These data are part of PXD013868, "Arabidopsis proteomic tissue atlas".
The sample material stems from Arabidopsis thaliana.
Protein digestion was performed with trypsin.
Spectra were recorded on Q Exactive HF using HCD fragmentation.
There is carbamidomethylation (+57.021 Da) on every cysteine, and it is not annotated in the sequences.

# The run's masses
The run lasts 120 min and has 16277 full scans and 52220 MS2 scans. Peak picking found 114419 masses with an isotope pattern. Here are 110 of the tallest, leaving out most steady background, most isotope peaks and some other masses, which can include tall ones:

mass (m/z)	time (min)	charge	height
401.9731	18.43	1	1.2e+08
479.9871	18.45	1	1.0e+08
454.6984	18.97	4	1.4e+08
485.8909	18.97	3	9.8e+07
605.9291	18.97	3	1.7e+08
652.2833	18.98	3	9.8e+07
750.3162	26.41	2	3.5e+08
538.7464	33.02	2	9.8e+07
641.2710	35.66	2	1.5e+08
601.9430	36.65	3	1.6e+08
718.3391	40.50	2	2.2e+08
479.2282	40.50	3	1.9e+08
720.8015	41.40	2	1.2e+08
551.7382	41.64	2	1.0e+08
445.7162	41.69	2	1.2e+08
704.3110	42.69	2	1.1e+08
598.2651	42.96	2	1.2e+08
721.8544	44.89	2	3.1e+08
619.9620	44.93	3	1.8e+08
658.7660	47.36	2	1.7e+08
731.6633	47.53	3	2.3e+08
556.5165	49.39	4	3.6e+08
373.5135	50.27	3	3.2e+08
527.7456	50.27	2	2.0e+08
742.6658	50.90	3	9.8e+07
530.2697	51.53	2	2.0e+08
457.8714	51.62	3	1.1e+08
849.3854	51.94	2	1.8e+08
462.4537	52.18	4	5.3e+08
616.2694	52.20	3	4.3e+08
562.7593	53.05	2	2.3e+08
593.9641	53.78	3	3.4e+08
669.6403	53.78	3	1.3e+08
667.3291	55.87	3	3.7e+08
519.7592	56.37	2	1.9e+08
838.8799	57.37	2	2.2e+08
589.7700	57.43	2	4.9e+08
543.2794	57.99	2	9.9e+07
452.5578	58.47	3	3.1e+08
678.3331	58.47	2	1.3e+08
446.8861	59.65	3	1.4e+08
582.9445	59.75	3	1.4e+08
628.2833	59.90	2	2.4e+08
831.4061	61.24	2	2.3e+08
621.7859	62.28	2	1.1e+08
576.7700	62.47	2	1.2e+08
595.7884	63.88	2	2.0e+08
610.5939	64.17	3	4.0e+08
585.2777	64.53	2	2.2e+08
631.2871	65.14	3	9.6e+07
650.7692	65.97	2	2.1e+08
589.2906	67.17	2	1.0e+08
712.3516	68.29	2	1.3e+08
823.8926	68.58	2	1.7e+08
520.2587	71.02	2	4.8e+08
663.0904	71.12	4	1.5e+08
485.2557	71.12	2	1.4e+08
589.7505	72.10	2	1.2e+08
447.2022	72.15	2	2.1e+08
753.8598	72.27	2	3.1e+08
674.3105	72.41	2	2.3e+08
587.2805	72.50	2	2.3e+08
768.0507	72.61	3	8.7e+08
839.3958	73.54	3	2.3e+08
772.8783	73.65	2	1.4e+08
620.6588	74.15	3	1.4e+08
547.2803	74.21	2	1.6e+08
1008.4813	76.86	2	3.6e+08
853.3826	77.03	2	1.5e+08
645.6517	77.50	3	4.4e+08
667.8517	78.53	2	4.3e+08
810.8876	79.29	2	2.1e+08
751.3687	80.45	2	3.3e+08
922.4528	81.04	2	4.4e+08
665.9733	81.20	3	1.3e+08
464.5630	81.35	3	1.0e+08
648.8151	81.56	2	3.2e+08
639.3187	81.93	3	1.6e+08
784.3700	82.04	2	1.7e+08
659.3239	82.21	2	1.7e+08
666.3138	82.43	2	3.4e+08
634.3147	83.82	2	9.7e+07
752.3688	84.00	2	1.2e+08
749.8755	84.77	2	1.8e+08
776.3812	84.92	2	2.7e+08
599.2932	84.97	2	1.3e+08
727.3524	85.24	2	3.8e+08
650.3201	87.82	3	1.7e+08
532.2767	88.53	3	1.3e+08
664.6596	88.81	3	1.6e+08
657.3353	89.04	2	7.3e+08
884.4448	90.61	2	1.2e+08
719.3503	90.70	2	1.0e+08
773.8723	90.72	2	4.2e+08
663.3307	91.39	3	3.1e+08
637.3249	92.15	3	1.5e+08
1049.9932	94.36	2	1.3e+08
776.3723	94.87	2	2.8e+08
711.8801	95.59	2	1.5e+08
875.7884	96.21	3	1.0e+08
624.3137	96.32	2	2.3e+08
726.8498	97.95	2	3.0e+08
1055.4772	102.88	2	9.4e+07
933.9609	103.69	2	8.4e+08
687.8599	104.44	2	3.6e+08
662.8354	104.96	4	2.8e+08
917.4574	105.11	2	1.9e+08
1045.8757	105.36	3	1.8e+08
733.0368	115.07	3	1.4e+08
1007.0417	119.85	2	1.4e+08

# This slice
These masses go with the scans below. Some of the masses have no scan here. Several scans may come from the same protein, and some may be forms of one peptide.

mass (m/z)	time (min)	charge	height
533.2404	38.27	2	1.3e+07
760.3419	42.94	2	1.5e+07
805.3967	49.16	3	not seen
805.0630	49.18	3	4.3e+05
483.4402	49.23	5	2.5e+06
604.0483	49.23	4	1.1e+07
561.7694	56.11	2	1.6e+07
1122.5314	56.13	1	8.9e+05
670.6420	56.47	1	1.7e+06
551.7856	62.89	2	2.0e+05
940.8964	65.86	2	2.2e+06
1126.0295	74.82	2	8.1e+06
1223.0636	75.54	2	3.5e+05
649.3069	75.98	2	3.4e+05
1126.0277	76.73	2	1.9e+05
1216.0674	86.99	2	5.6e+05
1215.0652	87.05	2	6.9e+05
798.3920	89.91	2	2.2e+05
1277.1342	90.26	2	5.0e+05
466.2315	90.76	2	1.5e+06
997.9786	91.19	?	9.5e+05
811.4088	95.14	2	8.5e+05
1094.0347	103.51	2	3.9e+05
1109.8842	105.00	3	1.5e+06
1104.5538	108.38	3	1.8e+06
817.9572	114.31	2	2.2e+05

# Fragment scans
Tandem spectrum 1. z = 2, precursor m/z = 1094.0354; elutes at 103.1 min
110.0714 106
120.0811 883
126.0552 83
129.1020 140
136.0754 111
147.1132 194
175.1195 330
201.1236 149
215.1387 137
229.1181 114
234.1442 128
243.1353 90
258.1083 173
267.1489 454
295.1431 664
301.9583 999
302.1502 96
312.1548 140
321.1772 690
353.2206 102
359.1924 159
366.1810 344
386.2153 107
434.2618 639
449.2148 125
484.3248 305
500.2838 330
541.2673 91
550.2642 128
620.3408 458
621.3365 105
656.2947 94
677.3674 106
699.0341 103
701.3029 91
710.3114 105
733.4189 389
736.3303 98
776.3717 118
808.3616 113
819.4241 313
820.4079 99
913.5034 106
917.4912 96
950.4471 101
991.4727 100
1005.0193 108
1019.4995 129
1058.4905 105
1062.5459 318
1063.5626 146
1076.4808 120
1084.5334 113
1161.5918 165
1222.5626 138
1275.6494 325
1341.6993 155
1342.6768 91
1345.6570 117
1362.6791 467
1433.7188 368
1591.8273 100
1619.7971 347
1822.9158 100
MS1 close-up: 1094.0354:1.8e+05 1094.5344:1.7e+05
Annotated peaks:
| m/z | ion |
|---|---|
| 120.0811 | imm F |
| 129.1020 | y1-H2O |
| 147.1132 | y1 |
| 201.1236 | int(LS) |
| 234.1442 | y2 |
| 258.1083 | int(GEA) |
| 267.1489 | a2 |
| 295.1431 | b2 |
| 321.1772 | y3 |
| 366.1810 | b3 |
| 434.2618 | y4 |
| 449.2148 | b4-H2O |
| 500.2838 | int(LWLS) |
| 550.2642 | b5-H2O |
| 620.3408 | y5 |
| 733.4189 | y6 |
| 736.3303 | b7-H2O |
| 1062.5459 | y9 |
| 1161.5918 | y10 |
| 1275.6494 | y11 |
| 1345.6570 | y12-NH3 |
| 1362.6791 | y12 |
| 1433.7188 | y13 |
| 1619.7971 | y15 |
Possible peptides:
* FFATTGEASNVDDVLWLSSK - very strong, 99%

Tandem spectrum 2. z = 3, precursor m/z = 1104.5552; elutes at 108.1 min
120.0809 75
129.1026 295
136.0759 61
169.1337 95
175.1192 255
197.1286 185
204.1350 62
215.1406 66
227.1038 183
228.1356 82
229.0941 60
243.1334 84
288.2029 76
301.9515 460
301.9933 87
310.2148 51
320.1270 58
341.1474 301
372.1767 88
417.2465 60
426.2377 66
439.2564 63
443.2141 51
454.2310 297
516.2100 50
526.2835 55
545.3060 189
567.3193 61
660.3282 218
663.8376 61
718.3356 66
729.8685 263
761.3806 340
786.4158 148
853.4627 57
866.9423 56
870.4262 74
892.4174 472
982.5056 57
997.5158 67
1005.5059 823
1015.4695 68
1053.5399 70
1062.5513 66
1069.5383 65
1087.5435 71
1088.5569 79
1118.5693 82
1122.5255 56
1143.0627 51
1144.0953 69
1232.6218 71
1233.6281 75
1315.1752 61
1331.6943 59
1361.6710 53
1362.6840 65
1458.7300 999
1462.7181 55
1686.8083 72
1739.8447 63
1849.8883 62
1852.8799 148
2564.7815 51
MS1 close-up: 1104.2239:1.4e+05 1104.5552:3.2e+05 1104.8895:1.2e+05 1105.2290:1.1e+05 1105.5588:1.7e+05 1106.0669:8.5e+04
Annotated peaks:
| m/z | ion |
|---|---|
| 136.0759 | imm Y |
| 175.1192 | y1 |
| 215.1406 | int(EI-CO) |
| 227.1038 | int(PE) |
| 228.1356 | int(NI) |
| 243.1334 | int(EI) |
| 288.2029 | y2 |
| 341.1474 | int(PEN) |
| 417.2465 | y3 |
| 454.2310 | b4-NH3 |
| 545.3060 | y4 |
| 567.3193 | b5-NH3 |
| 660.3282 | y5 |
| 729.8685 | y12++ |
| 761.3806 | y6 |
| 786.4158 | y13++ |
| 870.4262 | b16++ |
| 892.4174 | y7 |
| 1005.5059 | y8 |
| 1069.5383 | b10-H2O |
| 1087.5435 | b10 |
| 1118.5693 | y9 |
| 1232.6218 | y10 |
| 1233.6281 | y10 13C |
| 1361.6710 | y11 |
| 1362.6840 | b13 |
| 1458.7300 | y12 |
| 1686.8083 | y14 |
| 1739.8447 | b16 |
| 1849.8883 | y15 |
Possible peptides:
* VKDQLDTTSVTSSVYDLPENILMTDQEIR via the M+1 peak - very strong, 98%

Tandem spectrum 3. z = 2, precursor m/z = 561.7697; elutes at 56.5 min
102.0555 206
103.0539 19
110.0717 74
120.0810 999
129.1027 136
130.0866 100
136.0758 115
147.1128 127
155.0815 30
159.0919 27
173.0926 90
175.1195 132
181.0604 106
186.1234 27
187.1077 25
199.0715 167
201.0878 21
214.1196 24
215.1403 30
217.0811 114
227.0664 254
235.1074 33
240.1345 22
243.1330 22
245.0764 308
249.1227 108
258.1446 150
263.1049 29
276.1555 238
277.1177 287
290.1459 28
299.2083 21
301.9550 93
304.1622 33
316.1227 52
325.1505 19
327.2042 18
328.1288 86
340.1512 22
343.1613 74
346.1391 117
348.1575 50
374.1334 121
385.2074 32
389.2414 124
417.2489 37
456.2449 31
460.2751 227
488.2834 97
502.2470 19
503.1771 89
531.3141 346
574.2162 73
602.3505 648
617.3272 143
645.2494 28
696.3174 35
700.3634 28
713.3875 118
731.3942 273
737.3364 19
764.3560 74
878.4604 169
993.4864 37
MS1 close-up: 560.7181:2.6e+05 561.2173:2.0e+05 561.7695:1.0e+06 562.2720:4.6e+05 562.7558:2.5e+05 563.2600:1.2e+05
Annotated peaks:
| m/z | ion |
|---|---|
| 102.0555 | a1 |
| 120.0810 | imm F |
| 129.1027 | y1-H2O |
| 130.0866 | y1-NH3 |
| 147.1128 | y1 |
| 173.0926 | int(EA-CO) |
| 201.0878 | int(EA) |
| 214.1196 | int(AAA) |
| 215.1403 | int(IE-CO) |
| 217.0811 | a2 |
| 227.0664 | b2-H2O |
| 235.1074 | int(DF-CO) |
| 243.1330 | int(IE) |
| 245.0764 | b2 |
| 249.1227 | int(FE-CO) |
| 258.1446 | y2-H2O |
| 263.1049 | int(DF) |
| 276.1555 | y2 |
| 277.1177 | int(FE) |
| 327.2042 | int(AAAI) |
| 343.1613 | int(EAAA) |
| 348.1575 | int(FEA) |
| 374.1334 | b3-H2O |
| 385.2074 | int(AAIE) |
| 389.2414 | y3 |
| 460.2751 | y4 |
| 503.1771 | b4-H2O |
| 531.3141 | y5 |
| 574.2162 | b5-H2O |
| 602.3505 | y6 |
| 645.2494 | b6-H2O |
| 713.3875 | y7-H2O |
| 731.3942 | y7 |
| 878.4604 | y8 |
| 993.4864 | y9 |
Possible peptides:
* EDFEAAAIEK - very strong, 99%

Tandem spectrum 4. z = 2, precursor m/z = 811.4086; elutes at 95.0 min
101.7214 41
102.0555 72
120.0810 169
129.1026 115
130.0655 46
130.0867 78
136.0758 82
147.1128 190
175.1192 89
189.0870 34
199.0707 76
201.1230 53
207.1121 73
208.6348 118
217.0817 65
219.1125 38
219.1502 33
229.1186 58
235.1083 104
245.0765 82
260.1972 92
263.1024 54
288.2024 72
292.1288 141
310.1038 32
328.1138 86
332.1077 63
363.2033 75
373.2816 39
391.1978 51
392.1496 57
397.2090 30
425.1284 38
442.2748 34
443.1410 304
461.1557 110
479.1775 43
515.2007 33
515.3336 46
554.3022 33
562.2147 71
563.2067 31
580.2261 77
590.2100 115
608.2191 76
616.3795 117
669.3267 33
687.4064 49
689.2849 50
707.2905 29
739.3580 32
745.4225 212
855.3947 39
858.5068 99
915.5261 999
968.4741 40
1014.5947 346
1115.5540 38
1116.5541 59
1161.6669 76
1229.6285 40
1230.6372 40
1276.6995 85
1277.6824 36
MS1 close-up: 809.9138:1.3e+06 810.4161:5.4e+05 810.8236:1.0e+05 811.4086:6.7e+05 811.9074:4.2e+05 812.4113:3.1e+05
Annotated peaks:
| m/z | ion |
|---|---|
| 102.0555 | a1 |
| 120.0810 | imm F |
| 175.1192 | y1 |
| 189.0870 | a2 |
| 199.0707 | b2-H2O |
| 217.0817 | b2 |
| 235.1083 | int(DF-CO) |
| 245.0765 | int(ED) |
| 263.1024 | int(DF) |
| 288.2024 | y2 |
| 328.1138 | b3-H2O |
| 332.1077 | int(SED) |
| 392.1496 | int(EDF) |
| 443.1410 | b4-H2O |
| 461.1557 | b4 |
| 479.1775 | int(SEDF) |
| 515.3336 | y4 |
| 580.2261 | a5 |
| 590.2100 | b5-H2O |
| 608.2191 | b5 |
| 616.3795 | y5 |
| 689.2849 | b6-H2O |
| 707.2905 | b6 |
| 745.4225 | y6 |
| 858.5068 | y7 |
| 915.5261 | y8 |
| 1014.5947 | y9 |
| 1161.6669 | y10 |
| 1276.6995 | y11 |
Possible peptides:
* ESEDFVGLETNILR - very strong, 99%

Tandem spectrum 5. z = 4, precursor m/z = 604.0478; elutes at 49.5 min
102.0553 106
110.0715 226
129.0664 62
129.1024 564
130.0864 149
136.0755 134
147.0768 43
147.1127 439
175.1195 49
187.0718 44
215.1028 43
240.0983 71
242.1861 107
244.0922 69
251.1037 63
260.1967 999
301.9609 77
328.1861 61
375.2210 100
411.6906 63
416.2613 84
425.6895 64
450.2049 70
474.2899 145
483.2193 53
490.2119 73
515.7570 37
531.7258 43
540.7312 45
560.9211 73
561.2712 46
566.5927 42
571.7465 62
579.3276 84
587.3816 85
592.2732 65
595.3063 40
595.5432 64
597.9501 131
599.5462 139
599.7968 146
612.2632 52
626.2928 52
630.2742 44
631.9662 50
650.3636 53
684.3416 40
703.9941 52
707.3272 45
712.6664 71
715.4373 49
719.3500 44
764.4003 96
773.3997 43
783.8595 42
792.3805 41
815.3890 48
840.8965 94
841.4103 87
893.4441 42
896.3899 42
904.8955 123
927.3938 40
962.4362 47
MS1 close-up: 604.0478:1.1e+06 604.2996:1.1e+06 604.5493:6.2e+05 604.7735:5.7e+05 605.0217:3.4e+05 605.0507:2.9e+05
Annotated peaks:
| m/z | ion |
|---|---|
| 102.0553 | a1 |
| 110.0715 | imm H |
| 129.1024 | y1-H2O |
| 130.0864 | y1-NH3 |
| 147.1127 | y1 |
| 215.1028 | int(VD) |
| 240.0983 | b2-H2O |
| 242.1861 | y2-H2O |
| 244.0922 | int(DQ) |
| 260.1967 | y2 |
| 328.1861 | int(IVD) |
| 375.2210 | y3 |
| 425.6895 | b7-H2O++ |
| 474.2899 | y4 |
| 483.2193 | b4-H2O |
| 490.2119 | b8-H2O++ |
| 540.7312 | b9-H2O++ |
| 587.3816 | y5 |
| 595.3063 | y15+++ |
| 599.5462 | parent-H2O++++ |
| 599.7968 | parent-NH3++++ |
| 612.2632 | b5-H2O |
| 630.2742 | b5 |
| 715.4373 | y6 |
| 719.3500 | y18+++ |
| 764.4003 | y13-H2O++ |
| 773.3997 | y13++ |
| 783.8595 | b13-NH3++ |
| 904.8955 | b15-H2O++ |
Possible peptides:
* EQKDETHETVKEEDQIVDIK - strong, 90%

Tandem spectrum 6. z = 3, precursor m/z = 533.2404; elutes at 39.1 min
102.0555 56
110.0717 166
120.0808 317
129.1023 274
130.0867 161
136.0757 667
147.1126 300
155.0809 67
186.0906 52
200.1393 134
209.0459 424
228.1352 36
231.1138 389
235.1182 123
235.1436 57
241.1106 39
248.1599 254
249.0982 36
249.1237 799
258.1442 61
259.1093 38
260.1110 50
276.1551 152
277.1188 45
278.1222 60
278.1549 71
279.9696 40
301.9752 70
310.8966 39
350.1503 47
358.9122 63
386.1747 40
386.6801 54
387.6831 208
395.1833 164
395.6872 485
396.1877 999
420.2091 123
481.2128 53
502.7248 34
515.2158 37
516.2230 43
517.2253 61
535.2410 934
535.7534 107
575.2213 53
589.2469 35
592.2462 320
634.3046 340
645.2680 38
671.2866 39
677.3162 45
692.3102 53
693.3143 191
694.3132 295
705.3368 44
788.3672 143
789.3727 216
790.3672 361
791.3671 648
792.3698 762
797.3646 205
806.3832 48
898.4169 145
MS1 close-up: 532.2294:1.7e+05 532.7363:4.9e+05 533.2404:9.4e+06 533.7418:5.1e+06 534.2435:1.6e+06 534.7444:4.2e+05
Annotated peaks: no ion series assigned
Possible peptides: none found

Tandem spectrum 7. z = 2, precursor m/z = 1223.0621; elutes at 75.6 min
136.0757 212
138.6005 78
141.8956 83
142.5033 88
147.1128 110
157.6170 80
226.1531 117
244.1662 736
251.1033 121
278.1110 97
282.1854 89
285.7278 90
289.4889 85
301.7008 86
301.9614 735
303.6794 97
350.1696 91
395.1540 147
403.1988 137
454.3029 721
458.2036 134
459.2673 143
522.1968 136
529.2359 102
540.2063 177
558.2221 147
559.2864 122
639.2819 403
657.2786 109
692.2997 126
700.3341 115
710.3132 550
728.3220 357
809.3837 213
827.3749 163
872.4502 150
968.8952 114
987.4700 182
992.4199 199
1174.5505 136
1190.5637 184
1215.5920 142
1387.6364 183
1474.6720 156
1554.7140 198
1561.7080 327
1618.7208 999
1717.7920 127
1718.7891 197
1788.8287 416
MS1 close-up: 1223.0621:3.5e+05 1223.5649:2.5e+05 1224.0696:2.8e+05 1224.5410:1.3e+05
Annotated peaks:
| m/z | ion |
|---|---|
| 136.0757 | imm Y |
| 147.1128 | y1 |
| 226.1531 | y2-H2O |
| 244.1662 | y2 |
| 251.1033 | int(SY) |
| 350.1696 | int(SYV) |
| 395.1540 | b4 |
| 454.3029 | y4 |
| 540.2063 | b5-H2O |
| 558.2221 | b5 |
| 639.2819 | b6-H2O |
| 657.2786 | b6 |
| 710.3132 | b7-H2O |
| 728.3220 | b7 |
| 809.3837 | b8-H2O |
| 872.4502 | y8 |
| 987.4700 | y9 |
| 1215.5920 | y11 |
| 1387.6364 | y13 |
| 1474.6720 | y14 |
| 1561.7080 | y15 |
| 1618.7208 | y16 |
| 1717.7920 | y17 |
| 1718.7891 | y17 13C |
| 1788.8287 | y18 |
Possible peptides:
* GSYSYVAVGSSGDDLDAM(+15.99)AEPLPK - very strong, 99%

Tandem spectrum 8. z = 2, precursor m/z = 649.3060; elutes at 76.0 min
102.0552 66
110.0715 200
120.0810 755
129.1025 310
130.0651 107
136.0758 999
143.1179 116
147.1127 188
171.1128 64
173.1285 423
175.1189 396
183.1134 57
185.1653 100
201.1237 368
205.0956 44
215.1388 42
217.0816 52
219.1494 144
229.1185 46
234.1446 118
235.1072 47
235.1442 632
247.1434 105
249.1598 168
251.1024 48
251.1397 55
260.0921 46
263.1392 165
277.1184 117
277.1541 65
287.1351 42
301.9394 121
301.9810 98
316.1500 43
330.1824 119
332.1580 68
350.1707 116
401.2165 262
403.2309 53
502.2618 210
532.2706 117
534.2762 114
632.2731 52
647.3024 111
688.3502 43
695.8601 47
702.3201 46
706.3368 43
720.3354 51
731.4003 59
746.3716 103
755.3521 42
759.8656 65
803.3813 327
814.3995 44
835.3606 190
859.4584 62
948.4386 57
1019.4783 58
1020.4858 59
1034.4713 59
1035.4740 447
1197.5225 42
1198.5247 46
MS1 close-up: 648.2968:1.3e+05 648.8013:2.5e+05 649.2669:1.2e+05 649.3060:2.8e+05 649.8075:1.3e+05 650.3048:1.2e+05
Annotated peaks:
| m/z | ion |
|---|---|
| 102.0552 | imm E |
| 136.0758 | imm Y |
| 175.1189 | y1 |
| 235.1442 | a2 |
| 263.1392 | b2 |
| 287.1351 | y2-NH3 |
| 316.1500 | int(SLD) |
| 332.1580 | b3-H2O |
| 350.1707 | b3 |
| 401.2165 | y3 |
| 502.2618 | y4 |
| 702.3201 | y5-H2O |
| 720.3354 | y5 |
| 835.3606 | y6 |
| 948.4386 | y7 |
| 1035.4740 | y8 |
| 1198.5247 | y9 |
Possible peptides:
* VYSLDW(+31.99)TPER - strong, 90%

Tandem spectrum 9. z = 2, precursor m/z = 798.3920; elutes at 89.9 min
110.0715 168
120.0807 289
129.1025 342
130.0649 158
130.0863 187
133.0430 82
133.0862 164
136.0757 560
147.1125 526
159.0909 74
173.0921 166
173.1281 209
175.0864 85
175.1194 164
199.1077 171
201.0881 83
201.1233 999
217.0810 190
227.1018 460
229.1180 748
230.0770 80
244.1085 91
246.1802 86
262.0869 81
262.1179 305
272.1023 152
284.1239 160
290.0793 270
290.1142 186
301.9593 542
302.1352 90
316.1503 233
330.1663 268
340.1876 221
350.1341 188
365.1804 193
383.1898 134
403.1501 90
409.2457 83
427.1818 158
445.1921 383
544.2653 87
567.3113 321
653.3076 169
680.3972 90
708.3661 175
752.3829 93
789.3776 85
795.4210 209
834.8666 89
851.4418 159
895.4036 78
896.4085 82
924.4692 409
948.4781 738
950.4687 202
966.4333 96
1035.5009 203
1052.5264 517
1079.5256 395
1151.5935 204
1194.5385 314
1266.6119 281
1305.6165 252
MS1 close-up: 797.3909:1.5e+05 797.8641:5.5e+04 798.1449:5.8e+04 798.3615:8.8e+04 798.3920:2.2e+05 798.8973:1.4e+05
Annotated peaks:
| m/z | ion |
|---|---|
| 129.1025 | y1-H2O |
| 130.0863 | y1-NH3 |
| 136.0757 | imm Y |
| 147.1125 | y1 |
| 201.1233 | a2 |
| 217.0810 | int(TD) |
| 229.1180 | b2 |
| 246.1802 | y2 |
| 316.1503 | int(TDV) |
| 330.1663 | b3 |
| 409.2457 | y3 |
| 427.1818 | b4-H2O |
| 445.1921 | b4 |
| 544.2653 | b5 |
| 567.3113 | y5 |
| 680.3972 | y6 |
| 789.3776 | parent-H2O++ |
| 795.4210 | y7 |
| 924.4692 | y8 |
| 1035.5009 | y9-NH3 |
| 1052.5264 | y9 |
| 1151.5935 | y10 |
| 1266.6119 | y11 |
Possible peptides:
* DLTDVQEDIGTYVK - very strong, 99%

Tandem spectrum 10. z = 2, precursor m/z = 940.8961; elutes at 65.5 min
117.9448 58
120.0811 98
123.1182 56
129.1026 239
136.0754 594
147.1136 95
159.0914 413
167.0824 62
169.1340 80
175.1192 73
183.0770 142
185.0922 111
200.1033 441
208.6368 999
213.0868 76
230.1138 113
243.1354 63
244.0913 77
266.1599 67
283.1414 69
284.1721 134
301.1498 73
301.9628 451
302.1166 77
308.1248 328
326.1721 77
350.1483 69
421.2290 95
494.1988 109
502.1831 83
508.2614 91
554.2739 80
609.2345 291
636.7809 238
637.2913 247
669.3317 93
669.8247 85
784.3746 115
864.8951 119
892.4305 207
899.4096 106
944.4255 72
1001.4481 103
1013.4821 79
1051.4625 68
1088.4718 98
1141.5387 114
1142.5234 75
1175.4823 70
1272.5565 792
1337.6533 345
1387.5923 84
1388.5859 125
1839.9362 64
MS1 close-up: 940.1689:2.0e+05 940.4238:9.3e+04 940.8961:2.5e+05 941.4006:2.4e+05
Annotated peaks:
| m/z | ion |
|---|---|
| 136.0754 | imm Y |
| 159.0914 | imm W |
| 175.1192 | y1 |
| 308.1248 | b3 |
| 494.1988 | b4 |
| 609.2345 | b5 |
| 636.7809 | y14++ |
| 944.4255 | y10 |
| 1001.4481 | y11 |
| 1088.4718 | y12 |
| 1272.5565 | y14 |
| 1387.5923 | y15 |
| 1388.5859 | y15 13C |
Possible peptides:
* SGYWDPSSGGGGYGASYGR - strong, 90%

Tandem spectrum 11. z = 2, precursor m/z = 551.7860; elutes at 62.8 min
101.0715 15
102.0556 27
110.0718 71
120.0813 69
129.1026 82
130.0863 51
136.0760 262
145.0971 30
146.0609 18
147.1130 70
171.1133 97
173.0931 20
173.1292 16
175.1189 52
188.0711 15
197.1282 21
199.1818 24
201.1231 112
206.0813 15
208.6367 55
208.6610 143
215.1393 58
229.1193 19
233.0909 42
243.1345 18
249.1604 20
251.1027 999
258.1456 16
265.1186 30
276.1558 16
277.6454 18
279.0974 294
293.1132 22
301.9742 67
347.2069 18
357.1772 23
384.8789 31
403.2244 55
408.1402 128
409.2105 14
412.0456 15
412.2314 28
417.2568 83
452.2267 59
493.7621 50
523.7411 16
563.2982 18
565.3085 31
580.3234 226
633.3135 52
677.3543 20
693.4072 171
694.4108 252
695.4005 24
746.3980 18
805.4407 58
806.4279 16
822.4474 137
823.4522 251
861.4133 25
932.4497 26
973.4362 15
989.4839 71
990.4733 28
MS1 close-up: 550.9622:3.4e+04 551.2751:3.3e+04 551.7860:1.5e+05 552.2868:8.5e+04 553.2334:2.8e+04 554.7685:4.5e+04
Annotated peaks:
| m/z | ion |
|---|---|
| 102.0556 | imm E |
| 129.1026 | y1-H2O |
| 130.0863 | y1-NH3 |
| 147.1130 | y1 |
| 171.1133 | b2 |
| 258.1456 | y2-H2O |
| 276.1558 | y2 |
| 357.1772 | b4 |
| 633.3135 | y5 |
| 746.3980 | y6 |
| 861.4133 | y7 |
| 932.4497 | y8 |
| 989.4839 | y9 |
Possible peptides:
* LGADIEDIEK - strong, 90%

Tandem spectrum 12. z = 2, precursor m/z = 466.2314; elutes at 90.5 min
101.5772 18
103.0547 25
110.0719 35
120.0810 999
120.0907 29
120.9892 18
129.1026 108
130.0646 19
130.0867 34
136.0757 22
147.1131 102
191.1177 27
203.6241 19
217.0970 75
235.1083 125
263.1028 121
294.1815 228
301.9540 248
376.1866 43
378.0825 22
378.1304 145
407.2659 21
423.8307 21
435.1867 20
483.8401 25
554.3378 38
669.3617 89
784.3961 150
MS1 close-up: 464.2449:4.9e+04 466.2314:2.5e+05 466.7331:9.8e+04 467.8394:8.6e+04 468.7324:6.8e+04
Annotated peaks:
| m/z | ion |
|---|---|
| 120.0810 | imm F |
| 129.1026 | y1-H2O |
| 130.0867 | y1-NH3 |
| 147.1131 | y1 |
| 235.1083 | a2 |
| 263.1028 | b2 |
| 294.1815 | y2 |
| 376.1866 | int(DFL) |
| 378.1304 | b3 |
| 407.2659 | y3 |
| 554.3378 | y4 |
| 669.3617 | y5 |
| 784.3961 | y6 |
Possible peptides:
* FDDFLFK - very strong, 99%

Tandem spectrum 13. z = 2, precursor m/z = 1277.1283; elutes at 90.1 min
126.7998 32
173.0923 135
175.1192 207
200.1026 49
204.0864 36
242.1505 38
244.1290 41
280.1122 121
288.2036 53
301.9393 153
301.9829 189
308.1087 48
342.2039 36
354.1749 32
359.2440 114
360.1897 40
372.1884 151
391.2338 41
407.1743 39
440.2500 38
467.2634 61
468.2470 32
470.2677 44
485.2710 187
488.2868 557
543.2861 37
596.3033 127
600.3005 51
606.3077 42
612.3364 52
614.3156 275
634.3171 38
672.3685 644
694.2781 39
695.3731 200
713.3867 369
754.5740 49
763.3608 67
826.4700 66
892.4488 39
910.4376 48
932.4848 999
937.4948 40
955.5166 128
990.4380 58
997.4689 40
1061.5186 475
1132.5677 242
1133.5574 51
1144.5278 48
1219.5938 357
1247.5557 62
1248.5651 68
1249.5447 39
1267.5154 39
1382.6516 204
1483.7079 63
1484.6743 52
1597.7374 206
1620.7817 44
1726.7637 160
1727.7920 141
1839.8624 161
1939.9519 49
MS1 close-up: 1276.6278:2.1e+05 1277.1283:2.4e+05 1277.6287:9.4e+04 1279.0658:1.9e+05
Annotated peaks:
| m/z | ion |
|---|---|
| 173.0923 | b2 |
| 175.1192 | y1 |
| 200.1026 | int(AQ) |
| 242.1505 | int(QL) |
| 244.1290 | b3 |
| 288.2036 | y2 |
| 342.2039 | int(LEV) |
| 354.1749 | b4-H2O |
| 359.2440 | y3 |
| 372.1884 | b4 |
| 467.2634 | b5-H2O |
| 468.2470 | b5-NH3 |
| 470.2677 | y4-H2O |
| 485.2710 | b5 |
| 488.2868 | y4 |
| 596.3033 | b6-H2O |
| 614.3156 | b6 |
| 672.3685 | y6 |
| 695.3731 | b7-H2O |
| 713.3867 | b7 |
| 826.4700 | b8 |
| 932.4848 | y8 |
| 937.4948 | b9-H2O |
| 955.5166 | b9 |
| 1061.5186 | y9 |
| 1132.5677 | y10 |
| 1219.5938 | y11 |
| 1382.6516 | y12 |
| 1483.7079 | y13 |
| 1597.7374 | y14 |
| 1620.7817 | b15 |
| 1839.8624 | y16 |
Possible peptides:
* TAAQLEVLENTYSAEPYPSEAIR via the M+1 peak - very strong, 99%

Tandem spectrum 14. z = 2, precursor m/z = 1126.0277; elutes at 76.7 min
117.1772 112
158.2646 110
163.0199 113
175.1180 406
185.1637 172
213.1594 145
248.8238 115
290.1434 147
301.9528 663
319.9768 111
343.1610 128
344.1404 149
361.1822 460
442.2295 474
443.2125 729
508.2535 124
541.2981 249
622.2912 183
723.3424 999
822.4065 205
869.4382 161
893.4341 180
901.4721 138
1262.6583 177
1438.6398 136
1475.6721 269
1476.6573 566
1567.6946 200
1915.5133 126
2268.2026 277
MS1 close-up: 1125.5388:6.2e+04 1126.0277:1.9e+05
Annotated peaks:
| m/z | ion |
|---|---|
| 175.1180 | y1 |
| 185.1637 | a2 |
| 213.1594 | b2 |
| 290.1434 | y2 |
| 361.1822 | y3 |
| 443.2125 | b4 |
| 508.2535 | y4 |
| 622.2912 | y5 |
| 723.3424 | y6 |
| 822.4065 | y7 |
| 893.4341 | y8 |
| 1438.6398 | y13 |
| 1567.6946 | y14 |
Possible peptides:
* VLDDIQENSNTEAVTNFADR - very strong, 99%

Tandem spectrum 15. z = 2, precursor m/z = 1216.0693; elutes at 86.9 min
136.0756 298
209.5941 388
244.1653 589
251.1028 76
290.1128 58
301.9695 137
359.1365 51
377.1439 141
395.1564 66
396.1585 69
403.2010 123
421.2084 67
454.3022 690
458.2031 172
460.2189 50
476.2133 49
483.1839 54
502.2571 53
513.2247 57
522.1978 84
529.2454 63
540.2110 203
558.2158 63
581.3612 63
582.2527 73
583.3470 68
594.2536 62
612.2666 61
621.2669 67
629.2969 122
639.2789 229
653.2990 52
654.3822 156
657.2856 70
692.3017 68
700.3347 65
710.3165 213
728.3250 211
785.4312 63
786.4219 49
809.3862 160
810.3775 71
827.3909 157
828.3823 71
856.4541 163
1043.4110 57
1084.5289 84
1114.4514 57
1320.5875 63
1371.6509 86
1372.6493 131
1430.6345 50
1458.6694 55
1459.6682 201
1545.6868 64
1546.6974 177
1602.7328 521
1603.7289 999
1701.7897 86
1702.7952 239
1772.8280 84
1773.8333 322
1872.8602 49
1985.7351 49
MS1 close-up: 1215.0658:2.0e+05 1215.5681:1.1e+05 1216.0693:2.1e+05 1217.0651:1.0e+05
Annotated peaks:
| m/z | ion |
|---|---|
| 136.0756 | imm Y |
| 244.1653 | y2 |
| 251.1028 | int(SY) |
| 290.1128 | b3-H2O |
| 377.1439 | b4-H2O |
| 395.1564 | b4 |
| 421.2084 | int(SYVA) |
| 454.3022 | y4 |
| 540.2110 | b5-H2O |
| 558.2158 | b5 |
| 583.3470 | y5 |
| 629.2969 | a6 |
| 639.2789 | b6-H2O |
| 654.3822 | y6 |
| 657.2856 | b6 |
| 710.3165 | b7-H2O |
| 728.3250 | b7 |
| 785.4312 | y7 |
| 809.3862 | b8-H2O |
| 827.3909 | b8 |
| 856.4541 | y8 |
| 1371.6509 | y13 |
| 1372.6493 | y13 13C |
| 1458.6694 | y14 |
| 1459.6682 | y14 13C |
| 1545.6868 | y15 |
| 1546.6974 | y15 13C |
| 1602.7328 | y16 |
| 1603.7289 | y16 13C |
| 1701.7897 | y17 |
| 1702.7952 | y17 13C |
| 1772.8280 | y18 |
| 1773.8333 | y18 13C |
Possible peptides:
* GSYSYVAVGSSGDDLDAMAEPLPK via the M+2 peak - very strong, 99%

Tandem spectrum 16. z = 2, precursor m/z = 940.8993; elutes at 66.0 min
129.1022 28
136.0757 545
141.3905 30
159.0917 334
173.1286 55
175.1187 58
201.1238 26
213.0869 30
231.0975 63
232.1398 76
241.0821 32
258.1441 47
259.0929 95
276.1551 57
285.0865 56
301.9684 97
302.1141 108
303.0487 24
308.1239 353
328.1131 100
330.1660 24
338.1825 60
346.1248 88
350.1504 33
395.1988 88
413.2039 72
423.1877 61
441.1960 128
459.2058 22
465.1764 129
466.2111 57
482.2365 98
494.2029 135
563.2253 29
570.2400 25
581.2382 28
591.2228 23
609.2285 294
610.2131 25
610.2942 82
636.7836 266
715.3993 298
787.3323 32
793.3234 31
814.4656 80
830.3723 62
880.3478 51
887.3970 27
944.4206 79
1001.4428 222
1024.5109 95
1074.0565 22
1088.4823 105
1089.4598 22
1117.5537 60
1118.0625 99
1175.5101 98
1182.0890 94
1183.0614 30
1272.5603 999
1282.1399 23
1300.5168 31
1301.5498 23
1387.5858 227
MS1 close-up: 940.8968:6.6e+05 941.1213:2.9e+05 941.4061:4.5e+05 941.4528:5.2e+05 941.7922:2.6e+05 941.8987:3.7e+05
The same precursor as scan 10. The peaks in common include scan 10's b5, y1, y10, y11, y12, y14, y14++ and y15.
Annotated peaks:
| m/z | ion |
|---|---|
| 136.0757 | imm Y |
| 159.0917 | imm W |
| 175.1187 | y1 |
| 213.0869 | int(DP) |
| 232.1398 | y2 |
| 302.1141 | int(WD) |
| 308.1239 | b3 |
| 350.1504 | int(YW) |
| 395.1988 | y3 |
| 465.1764 | int(YWD) |
| 466.2111 | a4 |
| 482.2365 | y4 |
| 494.2029 | b4 |
| 581.2382 | a5 |
| 591.2228 | b5-H2O |
| 609.2285 | b5 |
| 610.2942 | y6 |
| 636.7836 | y14++ |
| 787.3323 | y16++ |
| 793.3234 | b7 |
| 830.3723 | y8 |
| 880.3478 | b8 |
| 887.3970 | y9 |
| 944.4206 | y10 |
| 1001.4428 | y11 |
| 1088.4823 | y12 |
| 1175.5101 | y13 |
| 1272.5603 | y14 |
| 1387.5858 | y15 |
Possible peptides:
* SGYWDPSSGGGGYGASYGR - very strong, 99%

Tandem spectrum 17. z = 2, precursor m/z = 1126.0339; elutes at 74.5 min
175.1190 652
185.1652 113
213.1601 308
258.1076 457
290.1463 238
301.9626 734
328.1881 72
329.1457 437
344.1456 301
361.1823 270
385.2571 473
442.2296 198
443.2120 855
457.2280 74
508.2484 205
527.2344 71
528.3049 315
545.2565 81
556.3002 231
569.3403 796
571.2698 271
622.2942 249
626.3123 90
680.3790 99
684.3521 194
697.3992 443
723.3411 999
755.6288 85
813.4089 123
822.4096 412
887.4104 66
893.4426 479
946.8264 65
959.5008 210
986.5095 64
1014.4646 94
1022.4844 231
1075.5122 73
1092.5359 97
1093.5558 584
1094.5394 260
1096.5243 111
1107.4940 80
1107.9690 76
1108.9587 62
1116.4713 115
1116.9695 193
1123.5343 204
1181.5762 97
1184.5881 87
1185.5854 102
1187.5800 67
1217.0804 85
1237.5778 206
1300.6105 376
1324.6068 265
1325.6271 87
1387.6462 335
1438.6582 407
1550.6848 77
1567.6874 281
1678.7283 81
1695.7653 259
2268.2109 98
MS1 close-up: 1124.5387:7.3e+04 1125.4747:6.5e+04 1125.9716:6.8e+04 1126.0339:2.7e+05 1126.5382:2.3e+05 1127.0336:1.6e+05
The same precursor as scan 14, but 2 min earlier. Recurring here: that scan's y3, y4, y5, y6, y7, y8, y13 and y14.
Annotated peaks:
| m/z | ion |
|---|---|
| 175.1190 | y1 |
| 185.1652 | a2 |
| 213.1601 | b2 |
| 258.1076 | int(QE) |
| 290.1463 | y2 |
| 328.1881 | b3 |
| 344.1456 | int(LDD) |
| 361.1823 | y3 |
| 443.2120 | b4 |
| 457.2280 | int(LDDI) |
| 508.2484 | y4 |
| 528.3049 | a5 |
| 556.3002 | b5 |
| 622.2942 | y5 |
| 684.3521 | b6 |
| 723.3411 | y6 |
| 813.4089 | b7 |
| 822.4096 | y7 |
| 893.4426 | y8 |
| 1014.4646 | b9 |
| 1022.4844 | y9 |
| 1123.5343 | y10 |
| 1237.5778 | y11 |
| 1324.6068 | y12 |
| 1438.6582 | y13 |
| 1550.6848 | y14-NH3 |
| 1567.6874 | y14 |
| 1678.7283 | y15-NH3 |
| 1695.7653 | y15 |
Possible peptides:
* VLDDIQENSNTEAVTNFADR - strong, 90%

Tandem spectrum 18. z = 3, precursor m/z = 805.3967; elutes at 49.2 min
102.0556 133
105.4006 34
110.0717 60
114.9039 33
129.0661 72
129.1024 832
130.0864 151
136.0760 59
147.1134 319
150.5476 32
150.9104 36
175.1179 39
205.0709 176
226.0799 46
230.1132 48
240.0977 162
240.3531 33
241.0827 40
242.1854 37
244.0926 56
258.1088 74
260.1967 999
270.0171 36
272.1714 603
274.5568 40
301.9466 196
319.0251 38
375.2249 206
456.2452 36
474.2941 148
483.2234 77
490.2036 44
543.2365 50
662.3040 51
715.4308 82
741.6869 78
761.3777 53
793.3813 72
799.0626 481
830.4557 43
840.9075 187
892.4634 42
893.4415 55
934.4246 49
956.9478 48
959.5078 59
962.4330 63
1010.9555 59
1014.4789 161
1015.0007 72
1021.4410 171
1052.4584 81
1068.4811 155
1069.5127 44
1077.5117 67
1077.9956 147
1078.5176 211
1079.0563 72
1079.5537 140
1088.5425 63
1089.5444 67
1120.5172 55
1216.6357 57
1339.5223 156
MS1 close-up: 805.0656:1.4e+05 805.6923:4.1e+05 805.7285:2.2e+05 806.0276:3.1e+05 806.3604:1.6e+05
Annotated peaks:
| m/z | ion |
|---|---|
| 102.0556 | a1 |
| 110.0717 | imm H |
| 129.1024 | y1-H2O |
| 130.0864 | y1-NH3 |
| 147.1134 | y1 |
| 230.1132 | a2 |
| 240.0977 | b2-H2O |
| 241.0827 | b2-NH3 |
| 242.1854 | y2-H2O |
| 244.0926 | int(DQ) |
| 258.1088 | b2 |
| 260.1967 | y2 |
| 375.2249 | y3 |
| 456.2452 | int(DQIV) |
| 474.2941 | y4 |
| 483.2234 | b4-H2O |
| 490.2036 | b8-H2O++ |
| 715.4308 | y6 |
| 799.0626 | parent-H2O+++ |
| 830.4557 | y7 |
| 892.4634 | y15++ |
| 959.5078 | y8 |
| 1014.4789 | y17++ |
| 1068.4811 | b18-H2O++ |
| 1077.5117 | b18++ |
| 1088.5425 | y9 |
| 1089.5444 | y9 13C |
| 1216.6357 | y10 |
Possible peptides:
* EQKDETHETVKEEDQIVDIK via the M+1 peak - very strong, 99%

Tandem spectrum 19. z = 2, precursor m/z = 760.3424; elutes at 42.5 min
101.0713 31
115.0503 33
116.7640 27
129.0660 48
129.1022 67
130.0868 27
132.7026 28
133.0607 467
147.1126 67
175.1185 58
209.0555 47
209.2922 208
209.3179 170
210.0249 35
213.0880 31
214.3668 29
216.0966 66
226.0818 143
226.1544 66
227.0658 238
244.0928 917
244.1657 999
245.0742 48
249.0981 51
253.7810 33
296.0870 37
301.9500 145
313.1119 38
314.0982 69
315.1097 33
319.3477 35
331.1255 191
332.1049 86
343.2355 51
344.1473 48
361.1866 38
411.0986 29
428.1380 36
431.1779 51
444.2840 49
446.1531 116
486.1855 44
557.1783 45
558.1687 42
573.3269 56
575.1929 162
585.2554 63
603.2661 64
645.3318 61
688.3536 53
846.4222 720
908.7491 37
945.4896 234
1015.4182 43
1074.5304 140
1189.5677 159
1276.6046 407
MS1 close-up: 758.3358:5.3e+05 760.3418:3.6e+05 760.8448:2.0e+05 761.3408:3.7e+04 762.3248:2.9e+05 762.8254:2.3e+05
Annotated peaks:
| m/z | ion |
|---|---|
| 101.0713 | imm Q |
| 129.1022 | y1-H2O |
| 130.0868 | y1-NH3 |
| 147.1126 | y1 |
| 216.0966 | a2 |
| 226.0818 | b2-H2O |
| 226.1544 | y2-H2O |
| 227.0658 | b2-NH3 |
| 244.0928 | b2 |
| 244.1657 | y2 |
| 313.1119 | b3-H2O |
| 314.0982 | b3-NH3 |
| 331.1255 | b3 |
| 343.2355 | y3 |
| 344.1473 | int(DEV) |
| 428.1380 | b4-H2O |
| 431.1779 | int(SDEV) |
| 444.2840 | y4 |
| 446.1531 | b4 |
| 557.1783 | b5-H2O |
| 558.1687 | b5-NH3 |
| 573.3269 | y5 |
| 575.1929 | b5 |
| 688.3536 | y6 |
| 846.4222 | y8 |
| 945.4896 | y9 |
| 1074.5304 | y10 |
| 1189.5677 | y11 |
| 1276.6046 | y12 |
Possible peptides:
* DQSDEVSADETVPK - very strong, 99%

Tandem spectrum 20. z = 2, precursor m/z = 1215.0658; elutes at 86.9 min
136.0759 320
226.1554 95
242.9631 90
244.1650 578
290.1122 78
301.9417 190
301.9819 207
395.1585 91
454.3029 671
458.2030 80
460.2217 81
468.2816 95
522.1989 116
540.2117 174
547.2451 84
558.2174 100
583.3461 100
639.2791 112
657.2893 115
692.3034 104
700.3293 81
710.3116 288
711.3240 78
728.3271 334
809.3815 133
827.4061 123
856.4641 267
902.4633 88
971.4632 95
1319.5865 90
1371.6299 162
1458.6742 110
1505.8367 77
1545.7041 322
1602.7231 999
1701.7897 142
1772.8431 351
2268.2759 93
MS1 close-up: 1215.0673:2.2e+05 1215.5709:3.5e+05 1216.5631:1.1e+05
Relative to scan 7, the neutral mass is about 15.99 Da lighter. Shared peaks include scan 7's b4, b5, b6, b7, y2 and y4. Shifted by that mass: that scan's y8 to 856.4641, y13 to 1371.6299, y14 to 1458.6742, y15 to 1545.7041, y16 to 1602.7231.
Annotated peaks:
| m/z | ion |
|---|---|
| 136.0759 | imm Y |
| 226.1554 | y2-H2O |
| 244.1650 | y2 |
| 290.1122 | b3-H2O |
| 395.1585 | b4 |
| 454.3029 | y4 |
| 540.2117 | b5-H2O |
| 558.2174 | b5 |
| 583.3461 | y5 |
| 639.2791 | b6-H2O |
| 657.2893 | b6 |
| 700.3293 | a7 |
| 710.3116 | b7-H2O |
| 728.3271 | b7 |
| 809.3815 | b8-H2O |
| 827.4061 | b8 |
| 856.4641 | y8 |
| 971.4632 | b10 |
| 1371.6299 | y13 |
| 1458.6742 | y14 |
| 1545.7041 | y15 |
| 1602.7231 | y16 |
| 1701.7897 | y17 |
| 1772.8431 | y18 |
Possible peptides:
* GSYSYVAVGSSGDDLDAMAEPLPK - very strong, 99%

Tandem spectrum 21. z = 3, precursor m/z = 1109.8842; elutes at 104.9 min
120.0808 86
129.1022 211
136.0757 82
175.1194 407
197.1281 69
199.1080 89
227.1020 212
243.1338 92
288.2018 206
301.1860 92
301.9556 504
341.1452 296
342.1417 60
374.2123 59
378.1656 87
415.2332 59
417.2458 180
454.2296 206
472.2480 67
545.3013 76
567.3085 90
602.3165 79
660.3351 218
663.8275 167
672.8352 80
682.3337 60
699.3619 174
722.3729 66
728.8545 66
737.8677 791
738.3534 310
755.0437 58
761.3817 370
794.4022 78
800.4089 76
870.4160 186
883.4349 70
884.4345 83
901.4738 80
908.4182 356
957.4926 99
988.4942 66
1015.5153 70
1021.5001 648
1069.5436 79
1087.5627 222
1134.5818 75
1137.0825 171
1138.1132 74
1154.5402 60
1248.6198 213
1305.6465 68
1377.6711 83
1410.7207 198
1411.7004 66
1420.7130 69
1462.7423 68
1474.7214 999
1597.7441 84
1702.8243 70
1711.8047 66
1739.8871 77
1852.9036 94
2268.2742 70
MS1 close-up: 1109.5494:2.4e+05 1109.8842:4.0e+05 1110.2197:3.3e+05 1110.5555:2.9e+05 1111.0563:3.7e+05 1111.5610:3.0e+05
Annotated peaks:
| m/z | ion |
|---|---|
| 136.0757 | imm Y |
| 175.1194 | y1 |
| 199.1080 | int(PE-CO) |
| 227.1020 | int(PE) |
| 243.1338 | int(EI) |
| 288.2018 | y2 |
| 341.1452 | int(PEN) |
| 374.2123 | int(ILM(+15.99)) |
| 378.1656 | int(VYD) |
| 417.2458 | y3 |
| 454.2296 | b4-NH3 |
| 545.3013 | y4 |
| 567.3085 | b5-NH3 |
| 660.3351 | y5 |
| 672.8352 | b13-H2O++ |
| 682.3337 | b6-NH3 |
| 699.3619 | b6 |
| 722.3729 | b14-H2O++ |
| 728.8545 | y12-H2O++ |
| 737.8677 | y12++ |
| 761.3817 | y6 |
| 794.4022 | y13++ |
| 800.4089 | b7 |
| 870.4160 | b16++ |
| 883.4349 | b8-H2O |
| 884.4345 | b8-NH3 |
| 901.4738 | b8 |
| 908.4182 | y7 |
| 988.4942 | b9 |
| 1021.5001 | y8 |
| 1069.5436 | b10-H2O |
| 1087.5627 | b10 |
| 1134.5818 | y9 |
| 1248.6198 | y10 |
| 1305.6465 | y23-H2O++ |
| 1377.6711 | y11 |
| 1410.7207 | y12-CH4SO |
| 1474.7214 | y12 |
| 1702.8243 | y14 |
| 1852.9036 | b17 |
Possible peptides:
* VKDQLDTTSVTSSVYDLPENILM(+15.99)TDQEIR via the M+1 peak - strong, 95%

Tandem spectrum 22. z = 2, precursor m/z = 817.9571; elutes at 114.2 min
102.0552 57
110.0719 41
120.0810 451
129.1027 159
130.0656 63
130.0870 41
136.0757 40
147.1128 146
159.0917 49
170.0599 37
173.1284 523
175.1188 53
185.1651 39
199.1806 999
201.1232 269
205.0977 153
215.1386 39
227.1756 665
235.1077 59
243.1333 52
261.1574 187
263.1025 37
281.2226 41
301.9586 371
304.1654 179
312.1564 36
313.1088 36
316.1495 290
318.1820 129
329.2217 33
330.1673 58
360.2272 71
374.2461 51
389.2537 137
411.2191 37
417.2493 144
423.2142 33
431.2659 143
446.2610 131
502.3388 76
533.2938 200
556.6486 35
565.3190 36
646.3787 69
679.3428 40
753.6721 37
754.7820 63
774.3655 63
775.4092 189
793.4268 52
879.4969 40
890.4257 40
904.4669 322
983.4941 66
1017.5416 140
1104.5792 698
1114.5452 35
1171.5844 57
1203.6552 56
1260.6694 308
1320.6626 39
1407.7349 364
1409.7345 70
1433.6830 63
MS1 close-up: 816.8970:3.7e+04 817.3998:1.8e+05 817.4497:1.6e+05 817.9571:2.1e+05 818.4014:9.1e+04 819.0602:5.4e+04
Annotated peaks:
| m/z | ion |
|---|---|
| 102.0552 | imm E |
| 120.0810 | imm F |
| 129.1027 | y1-H2O |
| 130.0870 | y1-NH3 |
| 147.1128 | y1 |
| 173.1284 | int(SL-CO) |
| 199.1806 | a2 |
| 201.1232 | int(SL) |
| 205.0977 | int(FG) |
| 215.1386 | int(LE-CO) |
| 227.1756 | b2 |
| 243.1333 | int(LE) |
| 304.1654 | int(FGV) |
| 312.1564 | int(SLE-H2O) |
| 318.1820 | int(IFG) |
| 330.1673 | int(SLE) |
| 374.2461 | b3 |
| 417.2493 | int(IFGV) |
| 431.2659 | b4 |
| 446.2610 | y4 |
| 533.2938 | y5 |
| 646.3787 | y6 |
| 904.4669 | y8 |
| 1017.5416 | y9 |
| 1104.5792 | y10 |
| 1203.6552 | y11 |
| 1260.6694 | y12 |
| 1407.7349 | y13 |
Possible peptides:
* IIFGVSLEELSGLEK via the M+1 peak - very strong, 99%

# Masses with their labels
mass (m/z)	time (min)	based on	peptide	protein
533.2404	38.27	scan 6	not assigned	-
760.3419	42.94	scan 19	DQSDEVSADETVPK	Similarity to heat shock protein (Q9FND5)
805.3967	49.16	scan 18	EQKDETHETVKEEDQIVDIK via the M+1 peak	Similarity to heat shock protein (Q9FND5)
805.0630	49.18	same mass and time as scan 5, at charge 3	EQKDETHETVKEEDQIVDIK	Similarity to heat shock protein (Q9FND5)
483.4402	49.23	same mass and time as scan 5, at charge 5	EQKDETHETVKEEDQIVDIK	Similarity to heat shock protein (Q9FND5)
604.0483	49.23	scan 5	EQKDETHETVKEEDQIVDIK	Similarity to heat shock protein (Q9FND5)
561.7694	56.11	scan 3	EDFEAAAIEK	Similarity to heat shock protein (Q9FND5)
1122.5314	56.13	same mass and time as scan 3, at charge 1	EDFEAAAIEK	Similarity to heat shock protein (Q9FND5)
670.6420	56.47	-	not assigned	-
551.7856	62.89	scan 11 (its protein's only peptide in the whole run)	LGADIEDIEK	AAA+ ATPase domain-containing protein (A0A178W6M4) (rests on one peptide)
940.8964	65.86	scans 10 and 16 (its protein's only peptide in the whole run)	SGYWDPSSGGGGYGASYGR	EIN2 (rests on one peptide)
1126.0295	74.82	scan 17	VLDDIQENSNTEAVTNFADR	Similarity to heat shock protein (Q9FND5)
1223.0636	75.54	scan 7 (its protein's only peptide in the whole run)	GSYSYVAVGSSGDDLDAM(+15.99)AEPLPK	PAO5 (rests on one peptide)
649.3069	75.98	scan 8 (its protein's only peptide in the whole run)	VYSLDW(+31.99)TPER	GB1 (rests on one peptide)
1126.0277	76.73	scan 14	VLDDIQENSNTEAVTNFADR	Similarity to heat shock protein (Q9FND5)
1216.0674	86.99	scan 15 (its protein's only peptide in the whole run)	GSYSYVAVGSSGDDLDAMAEPLPK via the M+2 peak	PAO5 (rests on one peptide)
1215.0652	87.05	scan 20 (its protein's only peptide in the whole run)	GSYSYVAVGSSGDDLDAMAEPLPK	PAO5 (rests on one peptide)
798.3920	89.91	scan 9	DLTDVQEDIGTYVK	Similarity to heat shock protein (Q9FND5)
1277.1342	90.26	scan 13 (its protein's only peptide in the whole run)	TAAQLEVLENTYSAEPYPSEAIR via the M+1 peak	RLT2 (rests on one peptide)
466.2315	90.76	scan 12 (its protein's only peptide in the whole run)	FDDFLFK	RUS5 (rests on one peptide)
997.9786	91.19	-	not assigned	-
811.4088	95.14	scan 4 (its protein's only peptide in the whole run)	ESEDFVGLETNILR	RLT2 (rests on one peptide)
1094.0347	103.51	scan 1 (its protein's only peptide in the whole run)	FFATTGEASNVDDVLWLSSK	AAE18 (rests on one peptide)
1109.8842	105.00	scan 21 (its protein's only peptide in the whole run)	VKDQLDTTSVTSSVYDLPENILM(+15.99)TDQEIR via the M+1 peak	EIN2 (rests on one peptide)
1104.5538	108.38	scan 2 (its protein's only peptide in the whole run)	VKDQLDTTSVTSSVYDLPENILMTDQEIR via the M+1 peak	EIN2 (rests on one peptide)
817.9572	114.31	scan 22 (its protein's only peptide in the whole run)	IIFGVSLEELSGLEK via the M+1 peak	RUS5 (rests on one peptide)

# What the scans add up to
- Scans 2, 10, 16 and 21: 2 peptides of Ethylene-insensitive protein 2 (EIN2, Q9S814). These scans cover residues 511-539 and 945-963 of its 1294 residues.
- Scans 3, 5, 9, 14, 17, 18 and 19: 5 peptides of Similarity to heat shock protein (Q9FND5). These scans cover residues 2382-2401, 2502-2515, 2529-2548, 2602-2611 and 2622-2635 of its 2910 residues.
- Scans 4 and 13: 2 peptides of Homeobox-DDT domain protein RLT2 (RLT2, Q9FFH1). These scans cover residues 25-47 and 1419-1432 of its 1694 residues.
- Scans 12 and 22: 2 peptides of Protein root UVB sensitive 5 (RUS5, B6IDH3). These scans cover residues 379-393 and 475-481 of its 509 residues.